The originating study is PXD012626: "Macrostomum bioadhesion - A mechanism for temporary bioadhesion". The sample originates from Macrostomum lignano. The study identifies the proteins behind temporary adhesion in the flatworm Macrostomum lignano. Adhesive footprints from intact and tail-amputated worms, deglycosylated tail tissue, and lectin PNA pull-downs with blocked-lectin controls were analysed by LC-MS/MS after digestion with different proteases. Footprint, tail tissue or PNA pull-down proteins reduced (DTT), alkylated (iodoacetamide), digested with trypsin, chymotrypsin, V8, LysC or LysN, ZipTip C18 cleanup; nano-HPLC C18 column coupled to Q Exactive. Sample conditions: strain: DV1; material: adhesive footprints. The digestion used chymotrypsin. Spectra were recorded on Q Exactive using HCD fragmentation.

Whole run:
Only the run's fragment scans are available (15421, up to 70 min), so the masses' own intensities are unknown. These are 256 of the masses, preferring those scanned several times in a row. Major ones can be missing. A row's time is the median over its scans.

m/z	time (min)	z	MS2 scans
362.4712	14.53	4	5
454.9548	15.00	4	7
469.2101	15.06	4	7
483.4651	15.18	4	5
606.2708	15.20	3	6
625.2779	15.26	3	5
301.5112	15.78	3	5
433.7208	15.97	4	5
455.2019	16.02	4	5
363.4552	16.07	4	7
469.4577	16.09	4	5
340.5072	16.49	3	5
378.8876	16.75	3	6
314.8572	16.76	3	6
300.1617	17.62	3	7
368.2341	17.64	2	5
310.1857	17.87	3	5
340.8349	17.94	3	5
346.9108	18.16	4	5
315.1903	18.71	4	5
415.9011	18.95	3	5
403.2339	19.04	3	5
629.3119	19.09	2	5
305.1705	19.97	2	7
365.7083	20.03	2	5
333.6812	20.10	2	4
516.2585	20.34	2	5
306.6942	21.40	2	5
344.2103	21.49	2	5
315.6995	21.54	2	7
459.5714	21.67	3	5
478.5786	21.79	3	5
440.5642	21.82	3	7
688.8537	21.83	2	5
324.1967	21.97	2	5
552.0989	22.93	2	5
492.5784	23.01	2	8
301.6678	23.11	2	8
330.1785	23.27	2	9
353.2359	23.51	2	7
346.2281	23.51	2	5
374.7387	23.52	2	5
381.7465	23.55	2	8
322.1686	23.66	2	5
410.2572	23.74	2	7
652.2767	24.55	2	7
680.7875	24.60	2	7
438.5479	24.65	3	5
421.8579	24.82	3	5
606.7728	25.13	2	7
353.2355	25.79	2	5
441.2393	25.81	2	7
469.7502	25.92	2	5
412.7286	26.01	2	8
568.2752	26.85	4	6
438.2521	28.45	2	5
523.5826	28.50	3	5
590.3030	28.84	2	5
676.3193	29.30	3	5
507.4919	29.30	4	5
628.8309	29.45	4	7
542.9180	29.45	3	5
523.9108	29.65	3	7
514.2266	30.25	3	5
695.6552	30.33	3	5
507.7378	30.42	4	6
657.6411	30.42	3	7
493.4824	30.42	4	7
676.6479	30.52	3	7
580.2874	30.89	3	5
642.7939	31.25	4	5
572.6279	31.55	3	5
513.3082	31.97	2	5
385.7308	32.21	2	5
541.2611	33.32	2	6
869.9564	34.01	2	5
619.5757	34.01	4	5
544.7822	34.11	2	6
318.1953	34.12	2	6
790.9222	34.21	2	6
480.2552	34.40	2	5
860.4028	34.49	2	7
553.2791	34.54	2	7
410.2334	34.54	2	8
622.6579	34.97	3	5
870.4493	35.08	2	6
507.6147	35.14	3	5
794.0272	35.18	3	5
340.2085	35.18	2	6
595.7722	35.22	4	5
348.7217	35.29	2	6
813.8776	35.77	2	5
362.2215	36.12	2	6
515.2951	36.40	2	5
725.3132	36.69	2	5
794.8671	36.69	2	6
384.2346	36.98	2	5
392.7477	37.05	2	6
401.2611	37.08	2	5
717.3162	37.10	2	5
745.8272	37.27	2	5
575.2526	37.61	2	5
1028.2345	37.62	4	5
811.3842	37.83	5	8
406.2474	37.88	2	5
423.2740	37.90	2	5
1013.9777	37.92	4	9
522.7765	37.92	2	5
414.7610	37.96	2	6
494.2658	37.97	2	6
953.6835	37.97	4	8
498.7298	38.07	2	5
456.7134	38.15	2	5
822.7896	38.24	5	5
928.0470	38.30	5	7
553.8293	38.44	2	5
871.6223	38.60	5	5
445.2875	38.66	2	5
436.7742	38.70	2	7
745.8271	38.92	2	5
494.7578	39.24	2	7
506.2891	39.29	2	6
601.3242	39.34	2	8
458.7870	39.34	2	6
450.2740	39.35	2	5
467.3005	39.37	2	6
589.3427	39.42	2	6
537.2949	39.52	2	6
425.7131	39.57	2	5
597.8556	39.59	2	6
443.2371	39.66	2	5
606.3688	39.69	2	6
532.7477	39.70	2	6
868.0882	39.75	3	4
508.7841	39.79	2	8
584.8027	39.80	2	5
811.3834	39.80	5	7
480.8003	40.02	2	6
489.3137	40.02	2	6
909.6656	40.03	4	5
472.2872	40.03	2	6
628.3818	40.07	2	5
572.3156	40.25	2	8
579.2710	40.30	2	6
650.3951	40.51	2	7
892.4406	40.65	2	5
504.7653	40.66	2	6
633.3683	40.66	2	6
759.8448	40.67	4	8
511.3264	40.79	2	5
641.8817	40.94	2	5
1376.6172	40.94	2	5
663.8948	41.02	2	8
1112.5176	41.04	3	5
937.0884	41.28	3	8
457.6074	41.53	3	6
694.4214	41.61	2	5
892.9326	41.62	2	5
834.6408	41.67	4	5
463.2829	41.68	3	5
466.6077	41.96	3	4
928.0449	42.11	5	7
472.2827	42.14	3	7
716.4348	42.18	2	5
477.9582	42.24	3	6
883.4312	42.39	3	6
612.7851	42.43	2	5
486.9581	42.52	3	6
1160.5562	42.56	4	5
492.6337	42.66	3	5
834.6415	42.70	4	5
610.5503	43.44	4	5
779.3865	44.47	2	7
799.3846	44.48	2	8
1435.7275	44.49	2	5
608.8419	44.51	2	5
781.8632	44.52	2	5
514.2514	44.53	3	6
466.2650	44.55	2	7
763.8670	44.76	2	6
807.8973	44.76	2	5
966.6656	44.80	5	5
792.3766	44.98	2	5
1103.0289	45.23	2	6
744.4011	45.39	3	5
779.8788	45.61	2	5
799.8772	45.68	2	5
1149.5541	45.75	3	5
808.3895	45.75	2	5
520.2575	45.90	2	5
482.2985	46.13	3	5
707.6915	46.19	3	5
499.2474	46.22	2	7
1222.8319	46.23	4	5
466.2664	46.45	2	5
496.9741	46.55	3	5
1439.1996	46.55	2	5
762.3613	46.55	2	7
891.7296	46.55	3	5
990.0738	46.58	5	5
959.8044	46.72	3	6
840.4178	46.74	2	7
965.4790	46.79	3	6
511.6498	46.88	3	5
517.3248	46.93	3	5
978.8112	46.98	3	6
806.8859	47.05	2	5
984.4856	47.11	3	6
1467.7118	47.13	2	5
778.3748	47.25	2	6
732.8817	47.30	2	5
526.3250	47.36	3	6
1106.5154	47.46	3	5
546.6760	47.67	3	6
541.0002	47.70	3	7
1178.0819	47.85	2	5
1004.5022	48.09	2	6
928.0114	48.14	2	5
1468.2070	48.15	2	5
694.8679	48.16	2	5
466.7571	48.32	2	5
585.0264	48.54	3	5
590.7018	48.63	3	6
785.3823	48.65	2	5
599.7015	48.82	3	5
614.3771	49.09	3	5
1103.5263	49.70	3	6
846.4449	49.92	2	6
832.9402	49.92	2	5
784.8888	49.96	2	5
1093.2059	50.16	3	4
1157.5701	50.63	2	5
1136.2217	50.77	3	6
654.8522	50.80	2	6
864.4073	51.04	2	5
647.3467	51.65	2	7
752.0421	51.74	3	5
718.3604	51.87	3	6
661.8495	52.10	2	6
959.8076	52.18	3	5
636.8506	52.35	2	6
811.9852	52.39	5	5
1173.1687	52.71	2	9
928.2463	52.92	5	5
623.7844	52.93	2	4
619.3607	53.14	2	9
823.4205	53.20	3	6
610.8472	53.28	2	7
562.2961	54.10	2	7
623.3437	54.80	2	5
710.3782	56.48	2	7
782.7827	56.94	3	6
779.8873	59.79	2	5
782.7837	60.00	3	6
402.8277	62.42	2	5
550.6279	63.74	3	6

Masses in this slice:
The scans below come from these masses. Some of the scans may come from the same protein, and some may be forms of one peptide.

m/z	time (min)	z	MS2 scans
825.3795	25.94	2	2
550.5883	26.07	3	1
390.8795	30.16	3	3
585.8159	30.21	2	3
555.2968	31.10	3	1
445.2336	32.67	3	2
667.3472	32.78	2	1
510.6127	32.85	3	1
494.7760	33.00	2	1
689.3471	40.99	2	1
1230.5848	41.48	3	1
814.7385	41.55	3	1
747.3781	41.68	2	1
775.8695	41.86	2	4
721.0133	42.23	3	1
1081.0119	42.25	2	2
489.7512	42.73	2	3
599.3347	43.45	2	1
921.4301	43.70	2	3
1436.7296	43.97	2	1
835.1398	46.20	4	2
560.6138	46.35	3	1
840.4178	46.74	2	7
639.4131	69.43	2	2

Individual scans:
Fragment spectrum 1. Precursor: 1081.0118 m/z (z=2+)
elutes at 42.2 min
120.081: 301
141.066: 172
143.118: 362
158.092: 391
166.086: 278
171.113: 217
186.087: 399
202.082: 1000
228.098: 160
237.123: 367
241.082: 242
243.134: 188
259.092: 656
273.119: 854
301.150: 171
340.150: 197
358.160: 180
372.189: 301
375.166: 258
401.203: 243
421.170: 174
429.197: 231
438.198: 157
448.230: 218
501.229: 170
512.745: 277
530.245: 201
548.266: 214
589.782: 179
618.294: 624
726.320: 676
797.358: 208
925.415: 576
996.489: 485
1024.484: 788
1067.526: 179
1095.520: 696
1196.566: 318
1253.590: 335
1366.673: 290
Peak assignments: 166.086 is y1 | 237.123 is y2 | 438.198 is y4 | 448.230 is b3 | 726.320 is b5 | 797.358 is b6 | 925.415 is b7 | 1024.484 is b8 | 1095.520 is b9 | 548.266 is b9^2 | 1196.566 is b10 | 1253.590 is b11 | 1366.673 is b12 | 421.170 is y4-NH3 | 589.782 is b10-H2O^2 | 618.294 is b11-H2O^2 | 996.489 is a8 | 1067.526 is a9 | 143.118 is int. VA-CO | 158.092 is int. NA-CO | 171.113 is int. VA | 186.087 is int. NA | 202.082 is int. SN | 241.082 is int. EE-H2O | 243.134 is int. IE | 259.092 is int. EE | 273.119 is int. SNA | 301.150 is int. VSN | 340.150 is int. EEV-H2O | 358.160 is int. EEV | 372.189 is int. VSNA | 401.203 is int. TGIE | 429.197 is int. GIEE | 120.081 is Imm-F
Proposed sequence: RYQYDAQVATGIEEVSNAF
Reliability: 99%
Runners-up: n/a

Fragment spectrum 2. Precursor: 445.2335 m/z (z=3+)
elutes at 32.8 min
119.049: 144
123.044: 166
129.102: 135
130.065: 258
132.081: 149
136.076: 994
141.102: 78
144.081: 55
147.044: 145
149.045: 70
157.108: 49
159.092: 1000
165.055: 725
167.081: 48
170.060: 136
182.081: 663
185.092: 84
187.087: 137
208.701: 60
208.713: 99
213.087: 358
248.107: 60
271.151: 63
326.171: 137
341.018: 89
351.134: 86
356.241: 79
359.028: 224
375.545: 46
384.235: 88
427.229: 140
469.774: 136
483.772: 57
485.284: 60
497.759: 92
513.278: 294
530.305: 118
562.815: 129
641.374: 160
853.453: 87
Peak assignments: 182.081 is y1 | 271.151 is b2 | 384.235 is b3 | 513.278 is b4 | 641.374 is b5 | 853.453 is b7 | 427.229 is b7^2 | 483.772 is b8^2 | 356.241 is a3 | 485.284 is a4 | 185.092 is int. PD-CO | 213.087 is int. PD | 326.171 is int. PDL | 136.076 is Imm-Y | 159.092 is Imm-W
Proposed sequence: RNIEKPDLWY
Reliability: 99%
Runners-up: n/a

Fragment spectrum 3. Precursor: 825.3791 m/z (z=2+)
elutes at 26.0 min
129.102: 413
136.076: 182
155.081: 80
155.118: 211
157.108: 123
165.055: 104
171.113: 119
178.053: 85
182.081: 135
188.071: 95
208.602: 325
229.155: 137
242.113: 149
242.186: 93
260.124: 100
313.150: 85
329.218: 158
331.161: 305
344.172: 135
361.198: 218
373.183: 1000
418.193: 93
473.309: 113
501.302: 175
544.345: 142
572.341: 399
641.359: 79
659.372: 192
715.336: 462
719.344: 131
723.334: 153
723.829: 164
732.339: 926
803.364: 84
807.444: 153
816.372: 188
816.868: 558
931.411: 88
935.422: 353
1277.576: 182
Peak assignments: 361.198 is y2 | 719.344 is y6 | 935.422 is y8 | 1277.576 is y12 | 373.183 is b3 | 715.336 is b7 | 931.411 is b9 | 723.334 is b14^2 | 344.172 is y2-NH3 | 816.372 is precursor-H2O^2 | 816.868 is precursor-NH3^2
Proposed sequence: RTDGAVDSETGAERW
Reliability: 90%
Runners-up: n/a

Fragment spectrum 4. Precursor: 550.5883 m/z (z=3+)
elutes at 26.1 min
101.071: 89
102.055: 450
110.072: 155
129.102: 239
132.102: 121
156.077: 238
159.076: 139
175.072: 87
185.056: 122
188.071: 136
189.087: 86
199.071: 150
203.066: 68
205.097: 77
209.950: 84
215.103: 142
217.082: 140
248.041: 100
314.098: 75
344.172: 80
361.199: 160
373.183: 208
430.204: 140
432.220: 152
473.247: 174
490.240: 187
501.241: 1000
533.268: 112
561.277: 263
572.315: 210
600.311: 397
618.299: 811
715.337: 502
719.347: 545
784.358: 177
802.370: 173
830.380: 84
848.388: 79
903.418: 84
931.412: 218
Same neutral mass as scan 3, at another charge and at about the same time. Shared peaks include that scan's b3, b7, b9, y2 and y6.
Peak assignments: 205.097 is y1 | 361.199 is y2 | 490.240 is y3 | 561.277 is y4 | 618.299 is y5 | 719.347 is y6 | 848.388 is y7 | 373.183 is b3 | 430.204 is b4 | 501.241 is b5 | 600.311 is b6 | 715.337 is b7 | 802.370 is b8 | 931.412 is b9 | 344.172 is y2-NH3 | 830.380 is y7-H2O | 784.358 is b8-H2O | 473.247 is a5 | 572.315 is a6 | 903.418 is a9 | 159.076 is int. TG | 175.072 is int. DS-CO | 185.056 is int. DS-H2O | 189.087 is int. TD-CO | 199.071 is int. TD-H2O | 203.066 is int. DS | 215.103 is int. VD | 217.082 is int. TD | 102.055 is Imm-E
Proposed sequence: RTDGAVDSETGAERW
Reliability: 99%
Runners-up: n/a

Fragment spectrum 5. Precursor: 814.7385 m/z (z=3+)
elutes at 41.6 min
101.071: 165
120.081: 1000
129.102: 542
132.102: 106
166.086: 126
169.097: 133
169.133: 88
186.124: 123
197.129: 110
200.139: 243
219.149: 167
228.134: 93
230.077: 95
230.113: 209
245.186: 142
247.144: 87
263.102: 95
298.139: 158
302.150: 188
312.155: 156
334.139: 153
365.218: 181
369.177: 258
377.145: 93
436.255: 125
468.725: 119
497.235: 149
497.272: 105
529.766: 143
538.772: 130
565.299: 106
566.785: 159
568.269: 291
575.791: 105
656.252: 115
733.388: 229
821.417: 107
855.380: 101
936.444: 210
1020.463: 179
Peak assignments: 166.086 is y1 | 365.218 is y3 | 436.255 is y4 | 565.299 is y5 | 733.388 is y7 | 1020.463 is y10 | 228.134 is b2 | 538.772 is b10^2 | 529.766 is b10-H2O^2 | 101.071 is a1 | 200.139 is a2 | 298.139 is int. PAE | 369.177 is int. PAEA | 377.145 is int. FDN | 497.272 is int. PAEAK | 120.081 is Imm-F
Proposed sequence: QVKSGSIFDNVFVGDDPAEAKAF isolated at M+1
Reliability: 90%
Runners-up: n/a

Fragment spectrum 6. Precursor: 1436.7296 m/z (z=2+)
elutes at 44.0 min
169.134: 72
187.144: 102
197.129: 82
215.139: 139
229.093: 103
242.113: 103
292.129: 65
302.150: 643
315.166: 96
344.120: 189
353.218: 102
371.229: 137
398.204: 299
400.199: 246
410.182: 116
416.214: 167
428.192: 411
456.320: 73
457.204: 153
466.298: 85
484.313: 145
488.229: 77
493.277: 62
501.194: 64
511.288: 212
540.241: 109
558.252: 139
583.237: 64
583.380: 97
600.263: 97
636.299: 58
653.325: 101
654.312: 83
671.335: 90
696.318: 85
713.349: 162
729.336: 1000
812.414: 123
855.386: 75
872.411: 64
Peak assignments: no assignments
Proposed sequence: no peptide assigned

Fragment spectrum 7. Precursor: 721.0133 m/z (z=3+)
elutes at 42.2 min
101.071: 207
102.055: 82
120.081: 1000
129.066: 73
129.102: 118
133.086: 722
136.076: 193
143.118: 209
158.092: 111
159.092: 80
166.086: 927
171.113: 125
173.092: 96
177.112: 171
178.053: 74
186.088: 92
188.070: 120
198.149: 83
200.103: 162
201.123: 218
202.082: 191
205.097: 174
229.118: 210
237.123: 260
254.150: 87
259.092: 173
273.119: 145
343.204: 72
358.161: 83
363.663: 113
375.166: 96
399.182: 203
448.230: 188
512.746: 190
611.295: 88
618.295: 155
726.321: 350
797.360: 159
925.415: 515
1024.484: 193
Same neutral mass as scan 1, at another charge and at about the same time. Shared peaks include that scan's b3, b5, b6, b7, b8, y1 and y2.
Peak assignments: 166.086 is y1 | 237.123 is y2 | 448.230 is b3 | 611.295 is b4 | 726.321 is b5 | 363.663 is b5^2 | 797.360 is b6 | 399.182 is b6^2 | 925.415 is b7 | 1024.484 is b8 | 512.746 is b8^2 | 618.295 is b11-H2O^2 | 143.118 is int. VA-CO | 158.092 is int. NA-CO | 171.113 is int. VA | 173.092 is int. AT | 186.088 is int. NA | 200.103 is int. AQ | 201.123 is int. EV-CO | 202.082 is int. SN | 229.118 is int. EV | 259.092 is int. EE | 273.119 is int. SNA | 358.161 is int. EEV | 101.071 is Imm-Q | 102.055 is Imm-E | 120.081 is Imm-F | 136.076 is Imm-Y
Proposed sequence: RYQYDAQVATGIEEVSNAF
Reliability: 90%
Runners-up: n/a

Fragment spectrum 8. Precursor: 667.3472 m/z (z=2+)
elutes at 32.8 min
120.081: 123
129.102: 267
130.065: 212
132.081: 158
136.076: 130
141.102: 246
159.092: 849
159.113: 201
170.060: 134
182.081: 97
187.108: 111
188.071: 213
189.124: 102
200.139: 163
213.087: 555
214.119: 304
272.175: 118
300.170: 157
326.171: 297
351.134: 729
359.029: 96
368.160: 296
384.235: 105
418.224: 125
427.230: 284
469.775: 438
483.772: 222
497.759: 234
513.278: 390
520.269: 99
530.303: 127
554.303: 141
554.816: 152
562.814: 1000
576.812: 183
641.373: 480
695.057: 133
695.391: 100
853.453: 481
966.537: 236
Same neutral mass as scan 2, at another charge and at about the same time. The peaks in common include that scan's b3, b4, b5, b7, b7^2, b8^2 and y1.
Peak assignments: 182.081 is y1 | 368.160 is y2 | 384.235 is b3 | 513.278 is b4 | 641.373 is b5 | 853.453 is b7 | 427.230 is b7^2 | 966.537 is b8 | 483.772 is b8^2 | 576.812 is b9^2 | 418.224 is b7-H2O^2 | 326.171 is int. PDL | 136.076 is Imm-Y | 159.092 is Imm-W
Proposed sequence: RNIEKPDLWY
Reliability: 99%
Runners-up: n/a

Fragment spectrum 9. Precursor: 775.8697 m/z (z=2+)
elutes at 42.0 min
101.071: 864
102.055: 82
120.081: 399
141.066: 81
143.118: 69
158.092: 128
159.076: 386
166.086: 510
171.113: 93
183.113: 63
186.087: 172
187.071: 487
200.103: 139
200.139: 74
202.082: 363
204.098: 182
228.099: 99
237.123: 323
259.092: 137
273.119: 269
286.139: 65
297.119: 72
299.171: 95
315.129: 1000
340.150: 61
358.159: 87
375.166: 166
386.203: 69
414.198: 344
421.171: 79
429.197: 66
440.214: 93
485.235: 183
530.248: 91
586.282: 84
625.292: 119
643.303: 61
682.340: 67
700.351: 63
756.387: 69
Against scan 1, this peptide measures about 610.28 Da lighter. Shared peaks include scan 1's y1 and y2. Moved by the same mass: scan 1's b6 to 187.071 (b2 here), b7 to 315.129 (b3 here), b8 to 414.198 (b4 here), b9 to 485.235 (b5 here), b10 to 586.282 (b6 here).
Peak assignments: 166.086 is y1 | 237.123 is y2 | 187.071 is b2 | 315.129 is b3 | 414.198 is b4 | 485.235 is b5 | 586.282 is b6 | 643.303 is b7 | 756.387 is b8 | 421.171 is y4-NH3 | 297.119 is b3-H2O | 625.292 is b7-H2O | 159.076 is a2 | 386.203 is a4 | 143.118 is int. VA-CO | 158.092 is int. NA-CO | 171.113 is int. VA | 186.087 is int. NA | 200.103 is int. AQ | 202.082 is int. SN | 259.092 is int. EE | 273.119 is int. SNA | 299.171 is int. AQV | 340.150 is int. EEV-H2O | 358.159 is int. EEV | 429.197 is int. GIEE | 101.071 is Imm-Q | 102.055 is Imm-E | 120.081 is Imm-F
Proposed sequence: DAQVATGIEEVSNAF
Reliability: 99%
Runners-up: n/a

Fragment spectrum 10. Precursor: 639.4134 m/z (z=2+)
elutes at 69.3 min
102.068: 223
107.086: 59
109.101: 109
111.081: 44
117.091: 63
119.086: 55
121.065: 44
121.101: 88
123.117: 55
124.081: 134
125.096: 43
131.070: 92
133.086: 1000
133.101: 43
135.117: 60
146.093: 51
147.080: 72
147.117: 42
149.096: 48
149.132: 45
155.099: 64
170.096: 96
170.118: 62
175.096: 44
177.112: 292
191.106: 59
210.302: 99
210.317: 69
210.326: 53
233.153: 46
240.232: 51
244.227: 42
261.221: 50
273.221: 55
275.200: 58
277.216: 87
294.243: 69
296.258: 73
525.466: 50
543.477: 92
Peak assignments: no assignments
Proposed sequence: unknown

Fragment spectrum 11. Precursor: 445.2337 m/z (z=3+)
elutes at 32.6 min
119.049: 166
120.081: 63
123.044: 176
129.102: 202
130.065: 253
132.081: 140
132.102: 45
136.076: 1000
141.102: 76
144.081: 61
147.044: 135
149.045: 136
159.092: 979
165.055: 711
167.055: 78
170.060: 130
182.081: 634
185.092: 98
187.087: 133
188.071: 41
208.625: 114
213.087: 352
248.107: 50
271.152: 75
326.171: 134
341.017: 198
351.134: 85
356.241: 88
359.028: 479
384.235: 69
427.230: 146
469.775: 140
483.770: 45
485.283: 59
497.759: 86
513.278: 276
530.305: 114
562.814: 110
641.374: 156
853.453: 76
The same neutral mass as scan 8, in a different charge state and at about the same time. Shared peaks include scan 8's b3, b4, b5, b7, b7^2, b8^2 and y1.
Peak assignments: 182.081 is y1 | 271.152 is b2 | 384.235 is b3 | 513.278 is b4 | 641.374 is b5 | 853.453 is b7 | 427.230 is b7^2 | 483.770 is b8^2 | 356.241 is a3 | 485.283 is a4 | 185.092 is int. PD-CO | 213.087 is int. PD | 326.171 is int. PDL | 136.076 is Imm-Y | 159.092 is Imm-W
Proposed sequence: RNIEKPDLWY
Reliability: 99%
Runners-up: n/a

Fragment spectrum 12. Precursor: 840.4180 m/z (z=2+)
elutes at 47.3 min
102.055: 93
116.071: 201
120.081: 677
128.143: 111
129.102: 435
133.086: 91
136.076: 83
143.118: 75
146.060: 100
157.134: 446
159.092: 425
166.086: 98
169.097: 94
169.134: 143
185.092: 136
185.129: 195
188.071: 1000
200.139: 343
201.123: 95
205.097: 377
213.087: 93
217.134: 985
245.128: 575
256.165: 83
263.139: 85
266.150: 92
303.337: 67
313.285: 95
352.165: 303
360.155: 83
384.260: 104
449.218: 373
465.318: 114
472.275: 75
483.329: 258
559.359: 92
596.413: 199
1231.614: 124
Peak assignments: 205.097 is y1 | 352.165 is y2 | 449.218 is y3 | 185.129 is b2 | 256.165 is b3 | 384.260 is b4 | 483.329 is b5 | 596.413 is b6 | 1231.614 is b11 | 465.318 is b5-H2O | 157.134 is a2 | 185.092 is int. DP-CO | 200.139 is int. AK | 213.087 is int. DP | 217.134 is int. PF-CO | 245.128 is int. PF | 360.155 is int. DPF | 102.055 is Imm-E | 120.081 is Imm-F | 159.092 is Imm-W
Proposed sequence: AIAKVLFDEEDPFW
Reliability: 99%
Runners-up: n/a

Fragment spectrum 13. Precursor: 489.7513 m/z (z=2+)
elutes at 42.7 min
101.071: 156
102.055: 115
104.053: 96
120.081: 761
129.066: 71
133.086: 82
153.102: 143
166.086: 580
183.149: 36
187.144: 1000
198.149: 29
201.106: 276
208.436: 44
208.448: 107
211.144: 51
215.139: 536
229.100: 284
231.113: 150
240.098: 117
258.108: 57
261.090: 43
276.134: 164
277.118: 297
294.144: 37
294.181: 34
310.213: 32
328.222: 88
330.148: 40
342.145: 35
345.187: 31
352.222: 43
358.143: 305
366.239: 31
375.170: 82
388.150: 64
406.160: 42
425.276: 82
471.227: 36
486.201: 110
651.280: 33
Peak assignments: 166.086 is y1 | 294.144 is y2 | 651.280 is y5 | 215.139 is b2 | 328.222 is b3 | 425.276 is b4 | 276.134 is y2-H2O | 277.118 is y2-NH3 | 406.160 is y3-NH3 | 310.213 is b3-H2O | 187.144 is a2 | 183.149 is int. LP-CO | 201.106 is int. PM-CO | 211.144 is int. LP | 229.100 is int. PM | 240.098 is int. EQ-H2O | 258.108 is int. EQ | 261.090 is int. ME | 358.143 is int. PME | 471.227 is int. LPME | 486.201 is int. PMEQ | 101.071 is Imm-Q | 102.055 is Imm-E | 104.053 is Imm-M | 120.081 is Imm-F
Proposed sequence: TLLPMEQF
Reliability: 99%
Runners-up: n/a

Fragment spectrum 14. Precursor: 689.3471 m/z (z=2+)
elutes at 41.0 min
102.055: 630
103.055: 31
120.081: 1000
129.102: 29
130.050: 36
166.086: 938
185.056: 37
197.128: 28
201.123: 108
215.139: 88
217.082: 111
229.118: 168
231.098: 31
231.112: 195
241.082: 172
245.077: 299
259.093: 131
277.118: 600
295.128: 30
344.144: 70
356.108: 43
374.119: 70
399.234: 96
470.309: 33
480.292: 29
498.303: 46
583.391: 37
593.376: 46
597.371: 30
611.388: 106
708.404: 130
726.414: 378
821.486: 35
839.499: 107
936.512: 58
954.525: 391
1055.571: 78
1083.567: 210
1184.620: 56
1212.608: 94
Peak assignments: 166.086 is y1 | 295.128 is y2 | 399.234 is b3 | 498.303 is b4 | 611.388 is b5 | 726.414 is b6 | 839.499 is b7 | 954.525 is b8 | 1083.567 is b9 | 1212.608 is b10 | 277.118 is y2-H2O | 480.292 is b4-H2O | 593.376 is b5-H2O | 708.404 is b6-H2O | 821.486 is b7-H2O | 936.512 is b8-H2O | 102.055 is a1 | 215.139 is a2 | 470.309 is a4 | 583.391 is a5 | 1055.571 is a9 | 1184.620 is a10 | 201.123 is int. ID-CO | 217.082 is int. DE-CO | 229.118 is int. ID | 231.098 is int. EE-CO | 241.082 is int. EE-H2O | 245.077 is int. DE | 259.093 is int. EE | 344.144 is int. DLD | 356.108 is int. DEE-H2O | 374.119 is int. DEE | 120.081 is Imm-F
Proposed sequence: EIRVIDLDEEF
Reliability: 99%
Runners-up: n/a

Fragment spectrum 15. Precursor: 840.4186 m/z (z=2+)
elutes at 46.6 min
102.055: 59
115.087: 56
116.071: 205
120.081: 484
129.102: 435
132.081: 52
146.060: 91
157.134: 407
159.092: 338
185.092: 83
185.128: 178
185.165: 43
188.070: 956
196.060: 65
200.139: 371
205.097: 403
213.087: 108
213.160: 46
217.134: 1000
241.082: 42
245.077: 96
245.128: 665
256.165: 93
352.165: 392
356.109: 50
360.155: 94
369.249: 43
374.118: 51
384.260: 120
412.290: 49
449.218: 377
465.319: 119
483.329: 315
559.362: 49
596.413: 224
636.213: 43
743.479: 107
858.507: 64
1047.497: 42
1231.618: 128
Same precursor as scan 12. The peaks in common include scan 12's b3, b4, b5, b6, b11, y1, y2 and y3.
Peak assignments: 205.097 is y1 | 352.165 is y2 | 449.218 is y3 | 185.128 is b2 | 256.165 is b3 | 384.260 is b4 | 483.329 is b5 | 596.413 is b6 | 743.479 is b7 | 858.507 is b8 | 1231.618 is b11 | 465.319 is b5-H2O | 157.134 is a2 | 185.092 is int. DP-CO | 185.165 is int. VL-CO | 200.139 is int. AK | 213.087 is int. DP | 213.160 is int. VL | 217.134 is int. PF-CO | 245.077 is int. DE | 245.128 is int. PF | 356.109 is int. DEE-H2O | 360.155 is int. DPF | 374.118 is int. DEE | 412.290 is int. IAKV | 102.055 is Imm-E | 120.081 is Imm-F | 159.092 is Imm-W
Proposed sequence: AIAKVLFDEEDPFW
Reliability: 99%
Runners-up: n/a

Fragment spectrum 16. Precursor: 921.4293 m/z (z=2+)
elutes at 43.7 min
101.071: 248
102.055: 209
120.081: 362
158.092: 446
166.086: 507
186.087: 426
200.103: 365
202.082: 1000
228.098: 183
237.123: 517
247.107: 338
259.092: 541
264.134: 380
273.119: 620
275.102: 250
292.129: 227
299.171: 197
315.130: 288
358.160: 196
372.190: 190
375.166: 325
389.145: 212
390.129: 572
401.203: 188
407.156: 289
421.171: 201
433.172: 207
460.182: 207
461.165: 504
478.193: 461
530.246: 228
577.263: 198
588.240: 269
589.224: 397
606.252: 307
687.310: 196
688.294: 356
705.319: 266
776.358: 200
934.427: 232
Relative to scan 9, the neutral mass is about 291.12 Da heavier. Shared peaks include that scan's y1 and y2. Shifted by that mass: that scan's b2 to 478.193 (b4 here), b3 to 606.252 (b5 here), b4 to 705.319 (b6 here), b5 to 776.358 (b7 here), b7 to 934.427 (b9 here).
Peak assignments: 166.086 is y1 | 237.123 is y2 | 292.129 is b2 | 407.156 is b3 | 478.193 is b4 | 606.252 is b5 | 705.319 is b6 | 776.358 is b7 | 934.427 is b9 | 421.171 is y4-NH3 | 275.102 is b2-NH3 | 389.145 is b3-H2O | 390.129 is b3-NH3 | 460.182 is b4-H2O | 461.165 is b4-NH3 | 588.240 is b5-H2O | 589.224 is b5-NH3 | 687.310 is b6-H2O | 688.294 is b6-NH3 | 101.071 is a1 | 264.134 is a2 | 158.092 is int. NA-CO | 186.087 is int. NA | 200.103 is int. AQ | 202.082 is int. SN | 259.092 is int. EE | 273.119 is int. SNA | 299.171 is int. AQV | 315.130 is int. DAQ | 358.160 is int. EEV | 372.190 is int. VSNA | 401.203 is int. TGIE | 102.055 is Imm-E | 120.081 is Imm-F
Proposed sequence: QYDAQVATGIEEVSNAF
Reliability: 99%
Runners-up: n/a

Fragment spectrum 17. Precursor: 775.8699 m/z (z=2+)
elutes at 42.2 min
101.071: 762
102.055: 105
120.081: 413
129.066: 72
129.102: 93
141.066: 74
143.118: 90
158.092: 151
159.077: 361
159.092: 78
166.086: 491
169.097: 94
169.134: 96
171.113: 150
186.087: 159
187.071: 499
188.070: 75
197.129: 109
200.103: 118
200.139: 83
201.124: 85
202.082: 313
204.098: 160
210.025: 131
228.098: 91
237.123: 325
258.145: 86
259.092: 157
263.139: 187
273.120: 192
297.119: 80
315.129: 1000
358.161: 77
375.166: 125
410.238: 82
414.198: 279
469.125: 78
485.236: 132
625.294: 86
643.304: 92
The same precursor as scan 9 and at about the same time. Shared peaks include scan 9's b2, b3, b4, b5, b7, y1 and y2.
Peak assignments: 166.086 is y1 | 237.123 is y2 | 187.071 is b2 | 315.129 is b3 | 414.198 is b4 | 485.236 is b5 | 643.304 is b7 | 297.119 is b3-H2O | 625.294 is b7-H2O | 159.077 is a2 | 143.118 is int. VA-CO | 158.092 is int. NA-CO | 171.113 is int. VA | 186.087 is int. NA | 200.103 is int. AQ | 202.082 is int. SN | 259.092 is int. EE | 273.120 is int. SNA | 358.161 is int. EEV | 101.071 is Imm-Q | 102.055 is Imm-E | 120.081 is Imm-F
Proposed sequence: DAQVATGIEEVSNAF
Reliability: 99%
Runners-up: n/a

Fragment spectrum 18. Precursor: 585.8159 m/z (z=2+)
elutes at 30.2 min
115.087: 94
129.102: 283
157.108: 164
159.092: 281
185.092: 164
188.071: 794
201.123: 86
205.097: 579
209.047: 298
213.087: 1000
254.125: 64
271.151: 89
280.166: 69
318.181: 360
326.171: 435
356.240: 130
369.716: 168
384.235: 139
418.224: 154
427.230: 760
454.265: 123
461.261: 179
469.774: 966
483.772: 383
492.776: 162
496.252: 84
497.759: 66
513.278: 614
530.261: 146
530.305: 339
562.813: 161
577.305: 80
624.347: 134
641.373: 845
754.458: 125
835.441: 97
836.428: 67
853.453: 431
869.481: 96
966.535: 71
Compared with scan 2, this peptide measures about 163.06 Da lighter. Recurring here: that scan's b2, b3, b4, b5, b7, b7^2 and b8^2.
Peak assignments: 205.097 is y1 | 318.181 is y2 | 530.261 is y4 | 271.151 is b2 | 384.235 is b3 | 513.278 is b4 | 641.373 is b5 | 369.716 is b6^2 | 853.453 is b7 | 427.230 is b7^2 | 966.535 is b8 | 483.772 is b8^2 | 254.125 is b2-NH3 | 496.252 is b4-NH3 | 624.347 is b5-NH3 | 835.441 is b7-H2O | 836.428 is b7-NH3 | 418.224 is b7-H2O^2 | 356.240 is a3 | 577.305 is precursor-NH3^2 | 185.092 is int. PD-CO | 213.087 is int. PD | 326.171 is int. PDL | 454.265 is int. KPDL | 159.092 is Imm-W
Proposed sequence: RNIEKPDLW
Reliability: 99%
Runners-up: n/a

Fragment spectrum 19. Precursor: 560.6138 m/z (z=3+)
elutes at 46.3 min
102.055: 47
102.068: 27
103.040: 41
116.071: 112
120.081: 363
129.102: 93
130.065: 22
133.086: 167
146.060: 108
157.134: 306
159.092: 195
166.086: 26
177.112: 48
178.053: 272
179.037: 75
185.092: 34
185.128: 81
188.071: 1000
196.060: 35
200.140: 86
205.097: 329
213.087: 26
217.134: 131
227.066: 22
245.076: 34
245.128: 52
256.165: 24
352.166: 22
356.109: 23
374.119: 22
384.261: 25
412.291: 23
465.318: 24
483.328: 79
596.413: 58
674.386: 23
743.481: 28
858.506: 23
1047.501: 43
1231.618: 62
The same neutral mass as scan 12, at another charge. Shared peaks include that scan's b2, b3, b4, b5, b6, b11, y1 and y2.
Peak assignments: 205.097 is y1 | 352.166 is y2 | 185.128 is b2 | 256.165 is b3 | 384.261 is b4 | 483.328 is b5 | 596.413 is b6 | 743.481 is b7 | 858.506 is b8 | 1231.618 is b11 | 465.318 is b5-H2O | 157.134 is a2 | 356.109 is int. DEE-H2O | 374.119 is int. DEE | 412.291 is int. IAKV | 102.055 is Imm-E | 120.081 is Imm-F | 159.092 is Imm-W
Proposed sequence: AIAKVLFDEEDPFW
Reliability: 99%
Runners-up: n/a

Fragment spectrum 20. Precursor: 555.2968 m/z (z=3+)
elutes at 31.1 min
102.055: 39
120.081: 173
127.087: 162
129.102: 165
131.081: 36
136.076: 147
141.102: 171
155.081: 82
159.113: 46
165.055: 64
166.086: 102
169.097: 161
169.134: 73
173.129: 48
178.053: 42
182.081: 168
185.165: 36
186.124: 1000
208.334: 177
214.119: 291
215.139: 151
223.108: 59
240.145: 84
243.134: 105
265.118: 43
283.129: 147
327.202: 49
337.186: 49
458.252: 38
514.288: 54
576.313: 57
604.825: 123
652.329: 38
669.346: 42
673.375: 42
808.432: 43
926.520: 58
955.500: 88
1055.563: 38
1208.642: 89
Peak assignments: 182.081 is y1 | 283.129 is y2 | 652.329 is y6 | 808.432 is y7 | 955.500 is y8 | 576.313 is y10^2 | 1208.642 is y11 | 604.825 is y11^2 | 669.346 is y12^2 | 214.119 is b2 | 327.202 is b3 | 265.118 is y2-H2O | 186.124 is a2 | 127.087 is int. GP-CO | 155.081 is int. GP | 215.139 is int. IE-CO | 243.134 is int. IE | 458.252 is int. FRPG | 102.055 is Imm-E | 120.081 is Imm-F | 136.076 is Imm-Y
Proposed sequence: NVIEGPVFRPGSKTY
Reliability: 99%
Runners-up: n/a

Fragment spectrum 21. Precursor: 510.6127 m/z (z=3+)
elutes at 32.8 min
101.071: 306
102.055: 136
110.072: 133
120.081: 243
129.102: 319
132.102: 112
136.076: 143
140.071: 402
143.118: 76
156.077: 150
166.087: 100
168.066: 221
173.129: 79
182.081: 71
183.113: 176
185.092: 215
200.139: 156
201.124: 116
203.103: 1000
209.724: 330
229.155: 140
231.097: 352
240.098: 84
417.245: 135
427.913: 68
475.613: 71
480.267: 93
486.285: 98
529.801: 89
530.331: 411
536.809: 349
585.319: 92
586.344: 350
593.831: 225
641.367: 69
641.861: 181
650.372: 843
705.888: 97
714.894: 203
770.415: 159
Peak assignments: 132.102 is y1 | 417.245 is y3 | 530.331 is y4 | 486.285 is y8^2 | 536.809 is y9^2 | 586.344 is y10^2 | 650.372 is y11^2 | 714.894 is y12^2 | 231.097 is b2 | 641.367 is y11-H2O^2 | 641.861 is y11-NH3^2 | 705.888 is y12-H2O^2 | 203.103 is a2 | 173.129 is int. VT-CO | 183.113 is int. VT-H2O | 201.124 is int. VT | 101.071 is Imm-Q | 102.055 is Imm-E
Proposed sequence: TEQVTGIRDLREL
Reliability: 99%
Runners-up: n/a

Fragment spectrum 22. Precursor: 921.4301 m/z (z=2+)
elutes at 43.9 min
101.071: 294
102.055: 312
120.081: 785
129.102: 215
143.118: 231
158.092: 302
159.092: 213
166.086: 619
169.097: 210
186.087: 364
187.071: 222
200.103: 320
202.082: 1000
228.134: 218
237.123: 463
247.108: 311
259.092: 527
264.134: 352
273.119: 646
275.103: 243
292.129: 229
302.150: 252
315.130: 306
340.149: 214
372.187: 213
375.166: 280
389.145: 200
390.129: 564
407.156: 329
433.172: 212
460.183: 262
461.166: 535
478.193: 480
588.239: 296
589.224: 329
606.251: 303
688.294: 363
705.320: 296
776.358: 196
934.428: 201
The same precursor as scan 16 and at about the same time. The peaks in common include that scan's b3, b4, b5, b6, b7, b9, y1 and y2.
Peak assignments: 166.086 is y1 | 237.123 is y2 | 292.129 is b2 | 407.156 is b3 | 478.193 is b4 | 606.251 is b5 | 705.320 is b6 | 776.358 is b7 | 934.428 is b9 | 275.103 is b2-NH3 | 389.145 is b3-H2O | 390.129 is b3-NH3 | 460.183 is b4-H2O | 461.166 is b4-NH3 | 588.239 is b5-H2O | 589.224 is b5-NH3 | 688.294 is b6-NH3 | 101.071 is a1 | 264.134 is a2 | 158.092 is int. NA-CO | 186.087 is int. NA | 187.071 is int. DA | 200.103 is int. AQ | 202.082 is int. SN | 228.134 is int. QV | 259.092 is int. EE | 273.119 is int. SNA | 315.130 is int. DAQ | 372.187 is int. VSNA | 102.055 is Imm-E | 120.081 is Imm-F
Proposed sequence: QYDAQVATGIEEVSNAF
Reliability: 99%
Runners-up: n/a

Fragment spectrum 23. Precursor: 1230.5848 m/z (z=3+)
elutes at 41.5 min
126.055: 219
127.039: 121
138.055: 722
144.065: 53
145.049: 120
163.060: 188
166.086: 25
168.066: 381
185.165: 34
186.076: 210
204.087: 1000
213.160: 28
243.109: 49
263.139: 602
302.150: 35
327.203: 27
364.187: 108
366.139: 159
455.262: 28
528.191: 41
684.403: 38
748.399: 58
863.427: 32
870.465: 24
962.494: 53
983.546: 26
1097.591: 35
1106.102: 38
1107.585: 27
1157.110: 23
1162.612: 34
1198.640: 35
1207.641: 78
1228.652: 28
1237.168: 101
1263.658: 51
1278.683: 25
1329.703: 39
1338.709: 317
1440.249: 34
Peak assignments: 166.086 is y1 | 263.139 is y2 | 364.187 is y3 | 748.399 is y6 | 863.427 is y7 | 962.494 is y8 | 1162.612 is y10 | 1263.658 is y11 | 213.160 is b2 | 327.203 is b3 | 455.262 is b4 | 684.403 is b6 | 870.465 is b8 | 983.546 is b9 | 1097.591 is b10 | 1106.102 is b20^2 | 185.165 is a2 | 138.055 is HexNAc fragment oxonium | 144.065 is HexNAc fragment oxonium | 168.066 is HexNAc-2H2O oxonium | 186.076 is HexNAc-H2O oxonium | 204.087 is HexNAc oxonium | 366.139 is HexHexNAc oxonium | 528.191 is Hex2HexNAc oxonium | 1237.168 is Y0^2 | 1338.709 is Y1^2 | 1440.249 is Y2^2 | 243.109 is int. NQ
Proposed sequence: VINQKTGEIN(HexNAc2Hex5)ITSIVDREVTPF
Reliability: 90%
Runners-up: n/a

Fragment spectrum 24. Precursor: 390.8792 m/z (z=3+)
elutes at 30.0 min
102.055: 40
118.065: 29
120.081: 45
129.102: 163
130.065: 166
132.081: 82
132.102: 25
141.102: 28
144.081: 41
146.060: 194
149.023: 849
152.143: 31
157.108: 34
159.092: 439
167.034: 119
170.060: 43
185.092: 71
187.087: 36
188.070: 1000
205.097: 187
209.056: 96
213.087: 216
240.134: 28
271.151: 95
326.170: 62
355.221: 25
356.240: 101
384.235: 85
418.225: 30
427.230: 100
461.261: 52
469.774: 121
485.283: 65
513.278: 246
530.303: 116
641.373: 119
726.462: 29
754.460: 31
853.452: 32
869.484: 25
Same neutral mass as scan 18, at another charge and at about the same time. The peaks in common include scan 18's b2, b3, b4, b5, b7, b7^2 and y1.
Peak assignments: 205.097 is y1 | 271.151 is b2 | 384.235 is b3 | 513.278 is b4 | 641.373 is b5 | 853.452 is b7 | 427.230 is b7^2 | 187.087 is y1-H2O | 418.225 is b7-H2O^2 | 356.240 is a3 | 485.283 is a4 | 326.170 is int. PDL | 102.055 is Imm-E | 159.092 is Imm-W
Proposed sequence: RNIEKPDLW
Reliability: 99%
Runners-up: n/a

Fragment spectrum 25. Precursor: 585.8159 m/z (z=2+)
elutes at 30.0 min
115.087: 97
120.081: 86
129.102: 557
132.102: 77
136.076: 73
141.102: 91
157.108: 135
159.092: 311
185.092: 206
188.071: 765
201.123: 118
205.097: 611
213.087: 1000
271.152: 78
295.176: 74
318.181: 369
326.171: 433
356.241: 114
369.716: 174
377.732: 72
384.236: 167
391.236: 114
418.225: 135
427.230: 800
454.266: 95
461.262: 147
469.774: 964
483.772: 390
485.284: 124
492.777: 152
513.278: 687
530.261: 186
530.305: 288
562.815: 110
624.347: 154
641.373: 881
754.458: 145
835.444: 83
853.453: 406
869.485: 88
Same precursor as scan 18 and at about the same time. Recurring here: that scan's b5, b6^2, b7, b7^2, b8^2, y1, y2 and y4.
Peak assignments: 205.097 is y1 | 318.181 is y2 | 530.261 is y4 | 271.152 is b2 | 384.236 is b3 | 513.278 is b4 | 641.373 is b5 | 369.716 is b6^2 | 853.453 is b7 | 427.230 is b7^2 | 483.772 is b8^2 | 624.347 is b5-NH3 | 835.444 is b7-H2O | 418.225 is b7-H2O^2 | 356.241 is a3 | 485.284 is a4 | 185.092 is int. PD-CO | 213.087 is int. PD | 326.171 is int. PDL | 454.266 is int. KPDL | 159.092 is Imm-W
Proposed sequence: RNIEKPDLW
Reliability: 99%
Runners-up: n/a

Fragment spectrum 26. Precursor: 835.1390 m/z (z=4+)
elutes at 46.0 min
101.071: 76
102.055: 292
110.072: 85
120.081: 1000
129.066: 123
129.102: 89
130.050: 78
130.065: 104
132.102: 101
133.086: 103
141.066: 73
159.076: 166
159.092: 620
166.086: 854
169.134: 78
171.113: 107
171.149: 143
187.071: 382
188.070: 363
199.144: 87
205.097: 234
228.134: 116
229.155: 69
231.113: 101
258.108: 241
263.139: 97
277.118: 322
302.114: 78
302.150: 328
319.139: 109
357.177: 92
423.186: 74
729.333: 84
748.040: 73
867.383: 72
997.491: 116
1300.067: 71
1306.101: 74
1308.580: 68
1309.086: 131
Peak assignments: no assignments
Proposed sequence: unassigned

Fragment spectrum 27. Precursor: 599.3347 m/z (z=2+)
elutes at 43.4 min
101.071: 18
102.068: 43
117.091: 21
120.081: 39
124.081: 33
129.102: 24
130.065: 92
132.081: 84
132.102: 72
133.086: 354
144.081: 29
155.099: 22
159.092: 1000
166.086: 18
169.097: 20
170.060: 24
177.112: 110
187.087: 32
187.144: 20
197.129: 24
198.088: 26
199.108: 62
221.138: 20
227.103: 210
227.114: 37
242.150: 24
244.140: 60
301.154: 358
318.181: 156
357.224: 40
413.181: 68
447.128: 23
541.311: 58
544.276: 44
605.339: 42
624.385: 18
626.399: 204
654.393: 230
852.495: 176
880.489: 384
Peak assignments: 132.102 is y1 | 318.181 is y2 | 544.276 is y4 | 244.140 is b2 | 357.224 is b3 | 541.311 is b5 | 654.393 is b6 | 880.489 is b8 | 227.114 is b2-NH3 | 626.399 is a6 | 852.495 is a8 | 199.108 is int. PE-CO | 227.103 is int. PE | 413.181 is int. PEW | 159.092 is Imm-W
Proposed sequence: SRIPSLPEWL
Reliability: 99%
Runners-up: n/a

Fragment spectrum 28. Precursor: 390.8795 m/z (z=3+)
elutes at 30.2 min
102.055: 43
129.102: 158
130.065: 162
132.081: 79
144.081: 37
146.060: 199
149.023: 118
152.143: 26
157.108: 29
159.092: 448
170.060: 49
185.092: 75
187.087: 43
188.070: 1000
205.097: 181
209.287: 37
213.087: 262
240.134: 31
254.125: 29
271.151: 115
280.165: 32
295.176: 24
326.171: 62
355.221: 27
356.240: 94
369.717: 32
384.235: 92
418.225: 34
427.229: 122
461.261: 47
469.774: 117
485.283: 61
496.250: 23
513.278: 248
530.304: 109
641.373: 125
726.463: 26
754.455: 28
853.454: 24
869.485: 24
The same neutral mass as scan 18, at another charge and at about the same time. The peaks in common include scan 18's b2, b3, b4, b5, b6^2, b7, b7^2 and y1.
Peak assignments: 205.097 is y1 | 271.151 is b2 | 384.235 is b3 | 513.278 is b4 | 641.373 is b5 | 369.717 is b6^2 | 853.454 is b7 | 427.229 is b7^2 | 187.087 is y1-H2O | 254.125 is b2-NH3 | 496.250 is b4-NH3 | 418.225 is b7-H2O^2 | 356.240 is a3 | 485.283 is a4 | 326.171 is int. PDL | 102.055 is Imm-E | 159.092 is Imm-W
Proposed sequence: RNIEKPDLW
Reliability: 99%
Runners-up: n/a

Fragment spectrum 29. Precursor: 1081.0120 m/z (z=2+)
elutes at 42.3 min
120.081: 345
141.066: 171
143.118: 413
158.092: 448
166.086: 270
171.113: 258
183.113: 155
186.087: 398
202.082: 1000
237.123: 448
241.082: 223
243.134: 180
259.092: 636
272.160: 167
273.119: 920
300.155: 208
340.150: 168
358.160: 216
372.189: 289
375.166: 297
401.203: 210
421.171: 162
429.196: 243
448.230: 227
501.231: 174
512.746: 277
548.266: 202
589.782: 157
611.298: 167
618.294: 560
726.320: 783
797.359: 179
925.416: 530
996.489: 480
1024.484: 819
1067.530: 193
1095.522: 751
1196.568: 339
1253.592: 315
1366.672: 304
The same precursor as scan 1 and at about the same time. Shared peaks include that scan's b8, b9, b9^2, b10, b11, b12, y1 and y2.
Peak assignments: 166.086 is y1 | 237.123 is y2 | 448.230 is b3 | 611.298 is b4 | 726.320 is b5 | 797.359 is b6 | 925.416 is b7 | 1024.484 is b8 | 1095.522 is b9 | 548.266 is b9^2 | 1196.568 is b10 | 1253.592 is b11 | 1366.672 is b12 | 421.171 is y4-NH3 | 589.782 is b10-H2O^2 | 618.294 is b11-H2O^2 | 996.489 is a8 | 1067.530 is a9 | 143.118 is int. VA-CO | 158.092 is int. NA-CO | 171.113 is int. VA | 186.087 is int. NA | 202.082 is int. SN | 241.082 is int. EE-H2O | 243.134 is int. IE | 259.092 is int. EE | 272.160 is int. VAT | 273.119 is int. SNA | 300.155 is int. GIE | 340.150 is int. EEV-H2O | 358.160 is int. EEV | 372.189 is int. VSNA | 401.203 is int. TGIE | 429.196 is int. GIEE | 120.081 is Imm-F
Proposed sequence: RYQYDAQVATGIEEVSNAF
Reliability: 99%
Runners-up: n/a

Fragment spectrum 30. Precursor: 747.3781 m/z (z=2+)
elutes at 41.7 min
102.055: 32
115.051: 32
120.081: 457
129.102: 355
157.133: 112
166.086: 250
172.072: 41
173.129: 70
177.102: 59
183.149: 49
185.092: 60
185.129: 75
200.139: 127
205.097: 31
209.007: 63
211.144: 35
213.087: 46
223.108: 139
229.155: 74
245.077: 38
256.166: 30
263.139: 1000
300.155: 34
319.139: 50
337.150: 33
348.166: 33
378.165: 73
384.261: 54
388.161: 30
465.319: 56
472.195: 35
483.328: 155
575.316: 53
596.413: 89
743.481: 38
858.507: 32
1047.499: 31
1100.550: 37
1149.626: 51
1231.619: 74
Compared with scan 19, this peptide measures about 186.08 Da lighter. The peaks in common include that scan's b2, b3, b4, b5, b6, b7, b8 and b11. Moved by the same mass: that scan's y2 to 166.086 (y1 here).
Peak assignments: 166.086 is y1 | 263.139 is y2 | 378.165 is y3 | 185.129 is b2 | 256.166 is b3 | 384.261 is b4 | 483.328 is b5 | 596.413 is b6 | 743.481 is b7 | 858.507 is b8 | 1231.619 is b11 | 465.319 is b5-H2O | 157.133 is a2 | 185.092 is int. DP-CO | 200.139 is int. AK | 213.087 is int. DP | 245.077 is int. DE | 102.055 is Imm-E | 120.081 is Imm-F
Proposed sequence: AIAKVLFDEEDPF
Reliability: 99%
Runners-up: n/a

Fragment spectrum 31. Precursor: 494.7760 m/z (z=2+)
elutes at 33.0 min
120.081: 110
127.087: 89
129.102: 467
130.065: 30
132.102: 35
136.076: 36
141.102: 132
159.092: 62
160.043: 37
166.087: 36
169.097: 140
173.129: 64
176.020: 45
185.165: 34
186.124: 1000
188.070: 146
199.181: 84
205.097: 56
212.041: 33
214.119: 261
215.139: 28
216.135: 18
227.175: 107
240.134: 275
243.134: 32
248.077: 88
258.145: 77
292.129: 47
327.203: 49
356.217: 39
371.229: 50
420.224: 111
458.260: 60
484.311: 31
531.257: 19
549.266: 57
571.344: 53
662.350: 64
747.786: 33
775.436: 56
Peak assignments: 205.097 is y1 | 292.129 is y2 | 420.224 is y3 | 549.266 is y4 | 662.350 is y5 | 775.436 is y6 | 214.119 is b2 | 327.203 is b3 | 531.257 is y4-H2O | 186.124 is a2 | 199.181 is int. IL-CO | 215.139 is int. LE-CO | 216.135 is int. KS | 227.175 is int. IL | 240.134 is int. EK-H2O | 243.134 is int. LE | 258.145 is int. EK | 356.217 is int. ILE | 371.229 is int. LEK | 458.260 is int. LEKS | 484.311 is int. ILEK | 159.092 is Imm-W
Proposed sequence: NVILEKSW
Reliability: 99%
Runners-up: n/a

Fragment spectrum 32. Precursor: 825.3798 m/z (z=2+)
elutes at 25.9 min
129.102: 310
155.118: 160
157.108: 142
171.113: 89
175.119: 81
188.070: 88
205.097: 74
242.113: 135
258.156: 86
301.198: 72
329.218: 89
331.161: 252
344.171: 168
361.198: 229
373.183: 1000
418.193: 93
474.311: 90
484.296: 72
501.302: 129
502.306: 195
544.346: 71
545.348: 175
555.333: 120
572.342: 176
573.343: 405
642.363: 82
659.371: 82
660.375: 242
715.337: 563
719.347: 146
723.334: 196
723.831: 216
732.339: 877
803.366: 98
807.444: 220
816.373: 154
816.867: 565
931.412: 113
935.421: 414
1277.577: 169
The same precursor as scan 3 and at about the same time. Shared peaks include that scan's b3, b7, b9, b14^2, y2, y6, y8 and y12.
Peak assignments: 205.097 is y1 | 361.198 is y2 | 719.347 is y6 | 935.421 is y8 | 1277.577 is y12 | 258.156 is b2 | 373.183 is b3 | 715.337 is b7 | 931.412 is b9 | 723.334 is b14^2 | 344.171 is y2-NH3 | 816.373 is precursor-H2O^2 | 816.867 is precursor-NH3^2 | 171.113 is int. AV | 723.831 is b14^2 13C
Proposed sequence: RTDGAVDSETGAERW
Reliability: 90%
Runners-up: n/a

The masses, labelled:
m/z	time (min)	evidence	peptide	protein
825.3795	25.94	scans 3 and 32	RTDGAVDSETGAERW	Vitellogenin domain-containing protein (A0A1I8JCU4)
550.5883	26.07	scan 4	RTDGAVDSETGAERW	Vitellogenin domain-containing protein (A0A1I8JCU4)
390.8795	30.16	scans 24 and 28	RNIEKPDLW	Vitellogenin domain-containing protein (A0A1I8JCU4)
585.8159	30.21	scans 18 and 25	RNIEKPDLW	Vitellogenin domain-containing protein (A0A1I8JCU4)
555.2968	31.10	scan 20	NVIEGPVFRPGSKTY	DSG1 of Homo sapiens, a contaminant
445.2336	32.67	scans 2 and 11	RNIEKPDLWY	Vitellogenin domain-containing protein (A0A1I8JCU4)
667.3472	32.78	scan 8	RNIEKPDLWY	Vitellogenin domain-containing protein (A0A1I8JCU4)
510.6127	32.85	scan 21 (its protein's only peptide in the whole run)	TEQVTGIRDLREL	Ferritin (A0A267FRM3) (rests on one peptide)
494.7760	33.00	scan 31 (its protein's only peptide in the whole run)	NVILEKSW	Heat shock protein 60 (A0A1I8JF38) (rests on one peptide)
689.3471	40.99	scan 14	EIRVIDLDEEF	DSG1 of Homo sapiens, a contaminant
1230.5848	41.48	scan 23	VINQKTGEIN(HexNAc2Hex5)ITSIVDREVTPF	DSG1 of Homo sapiens, a contaminant
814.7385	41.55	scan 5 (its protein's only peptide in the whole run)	QVKSGSIFDNVFVGDDPAEAKAF isolated at M+1	Calreticulin (A0A267FN87) (rests on one peptide)
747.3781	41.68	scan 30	AIAKVLFDEEDPF	Vitellogenin domain-containing protein (A0A1I8JCU4)
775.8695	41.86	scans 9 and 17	DAQVATGIEEVSNAF	Vitellogenin domain-containing protein (A0A1I8JCU4)
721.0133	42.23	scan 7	RYQYDAQVATGIEEVSNAF	Vitellogenin domain-containing protein (A0A1I8JCU4)
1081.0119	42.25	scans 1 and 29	RYQYDAQVATGIEEVSNAF	Vitellogenin domain-containing protein (A0A1I8JCU4)
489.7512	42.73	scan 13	TLLPMEQF	Vitellogenin domain-containing protein (A0A1I8JCU4)
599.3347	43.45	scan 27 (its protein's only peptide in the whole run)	SRIPSLPEWL	MACPF domain-containing protein (A0A267E1U5) (rests on one peptide)
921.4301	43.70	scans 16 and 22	QYDAQVATGIEEVSNAF	Vitellogenin domain-containing protein (A0A1I8JCU4)
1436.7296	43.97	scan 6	unassigned	-
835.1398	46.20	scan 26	unassigned	-
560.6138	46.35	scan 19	AIAKVLFDEEDPFW	Vitellogenin domain-containing protein (A0A1I8JCU4)
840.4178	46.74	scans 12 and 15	AIAKVLFDEEDPFW	Vitellogenin domain-containing protein (A0A1I8JCU4)
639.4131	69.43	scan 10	unassigned	-

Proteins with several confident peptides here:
- Scans 1, 2, 3, 4, 7, 8, 9, 11, 12, 13, 15, 16, 17, 18, 19, 22, 24, 25, 28, 29, 30 and 32: 9 peptides of Vitellogenin domain-containing protein (A0A1I8JCU4). These scans cover residues 32-50, 62-76, 98-115 and 135-148 of its 2081 residues.
- Scans 14, 20 and 23: 3 peptides of Desmoglein-1 (DSG1, Q02413, Homo sapiens), a common contaminant. These scans cover residues 101-122, 289-299 and 378-392 of its 1049 residues.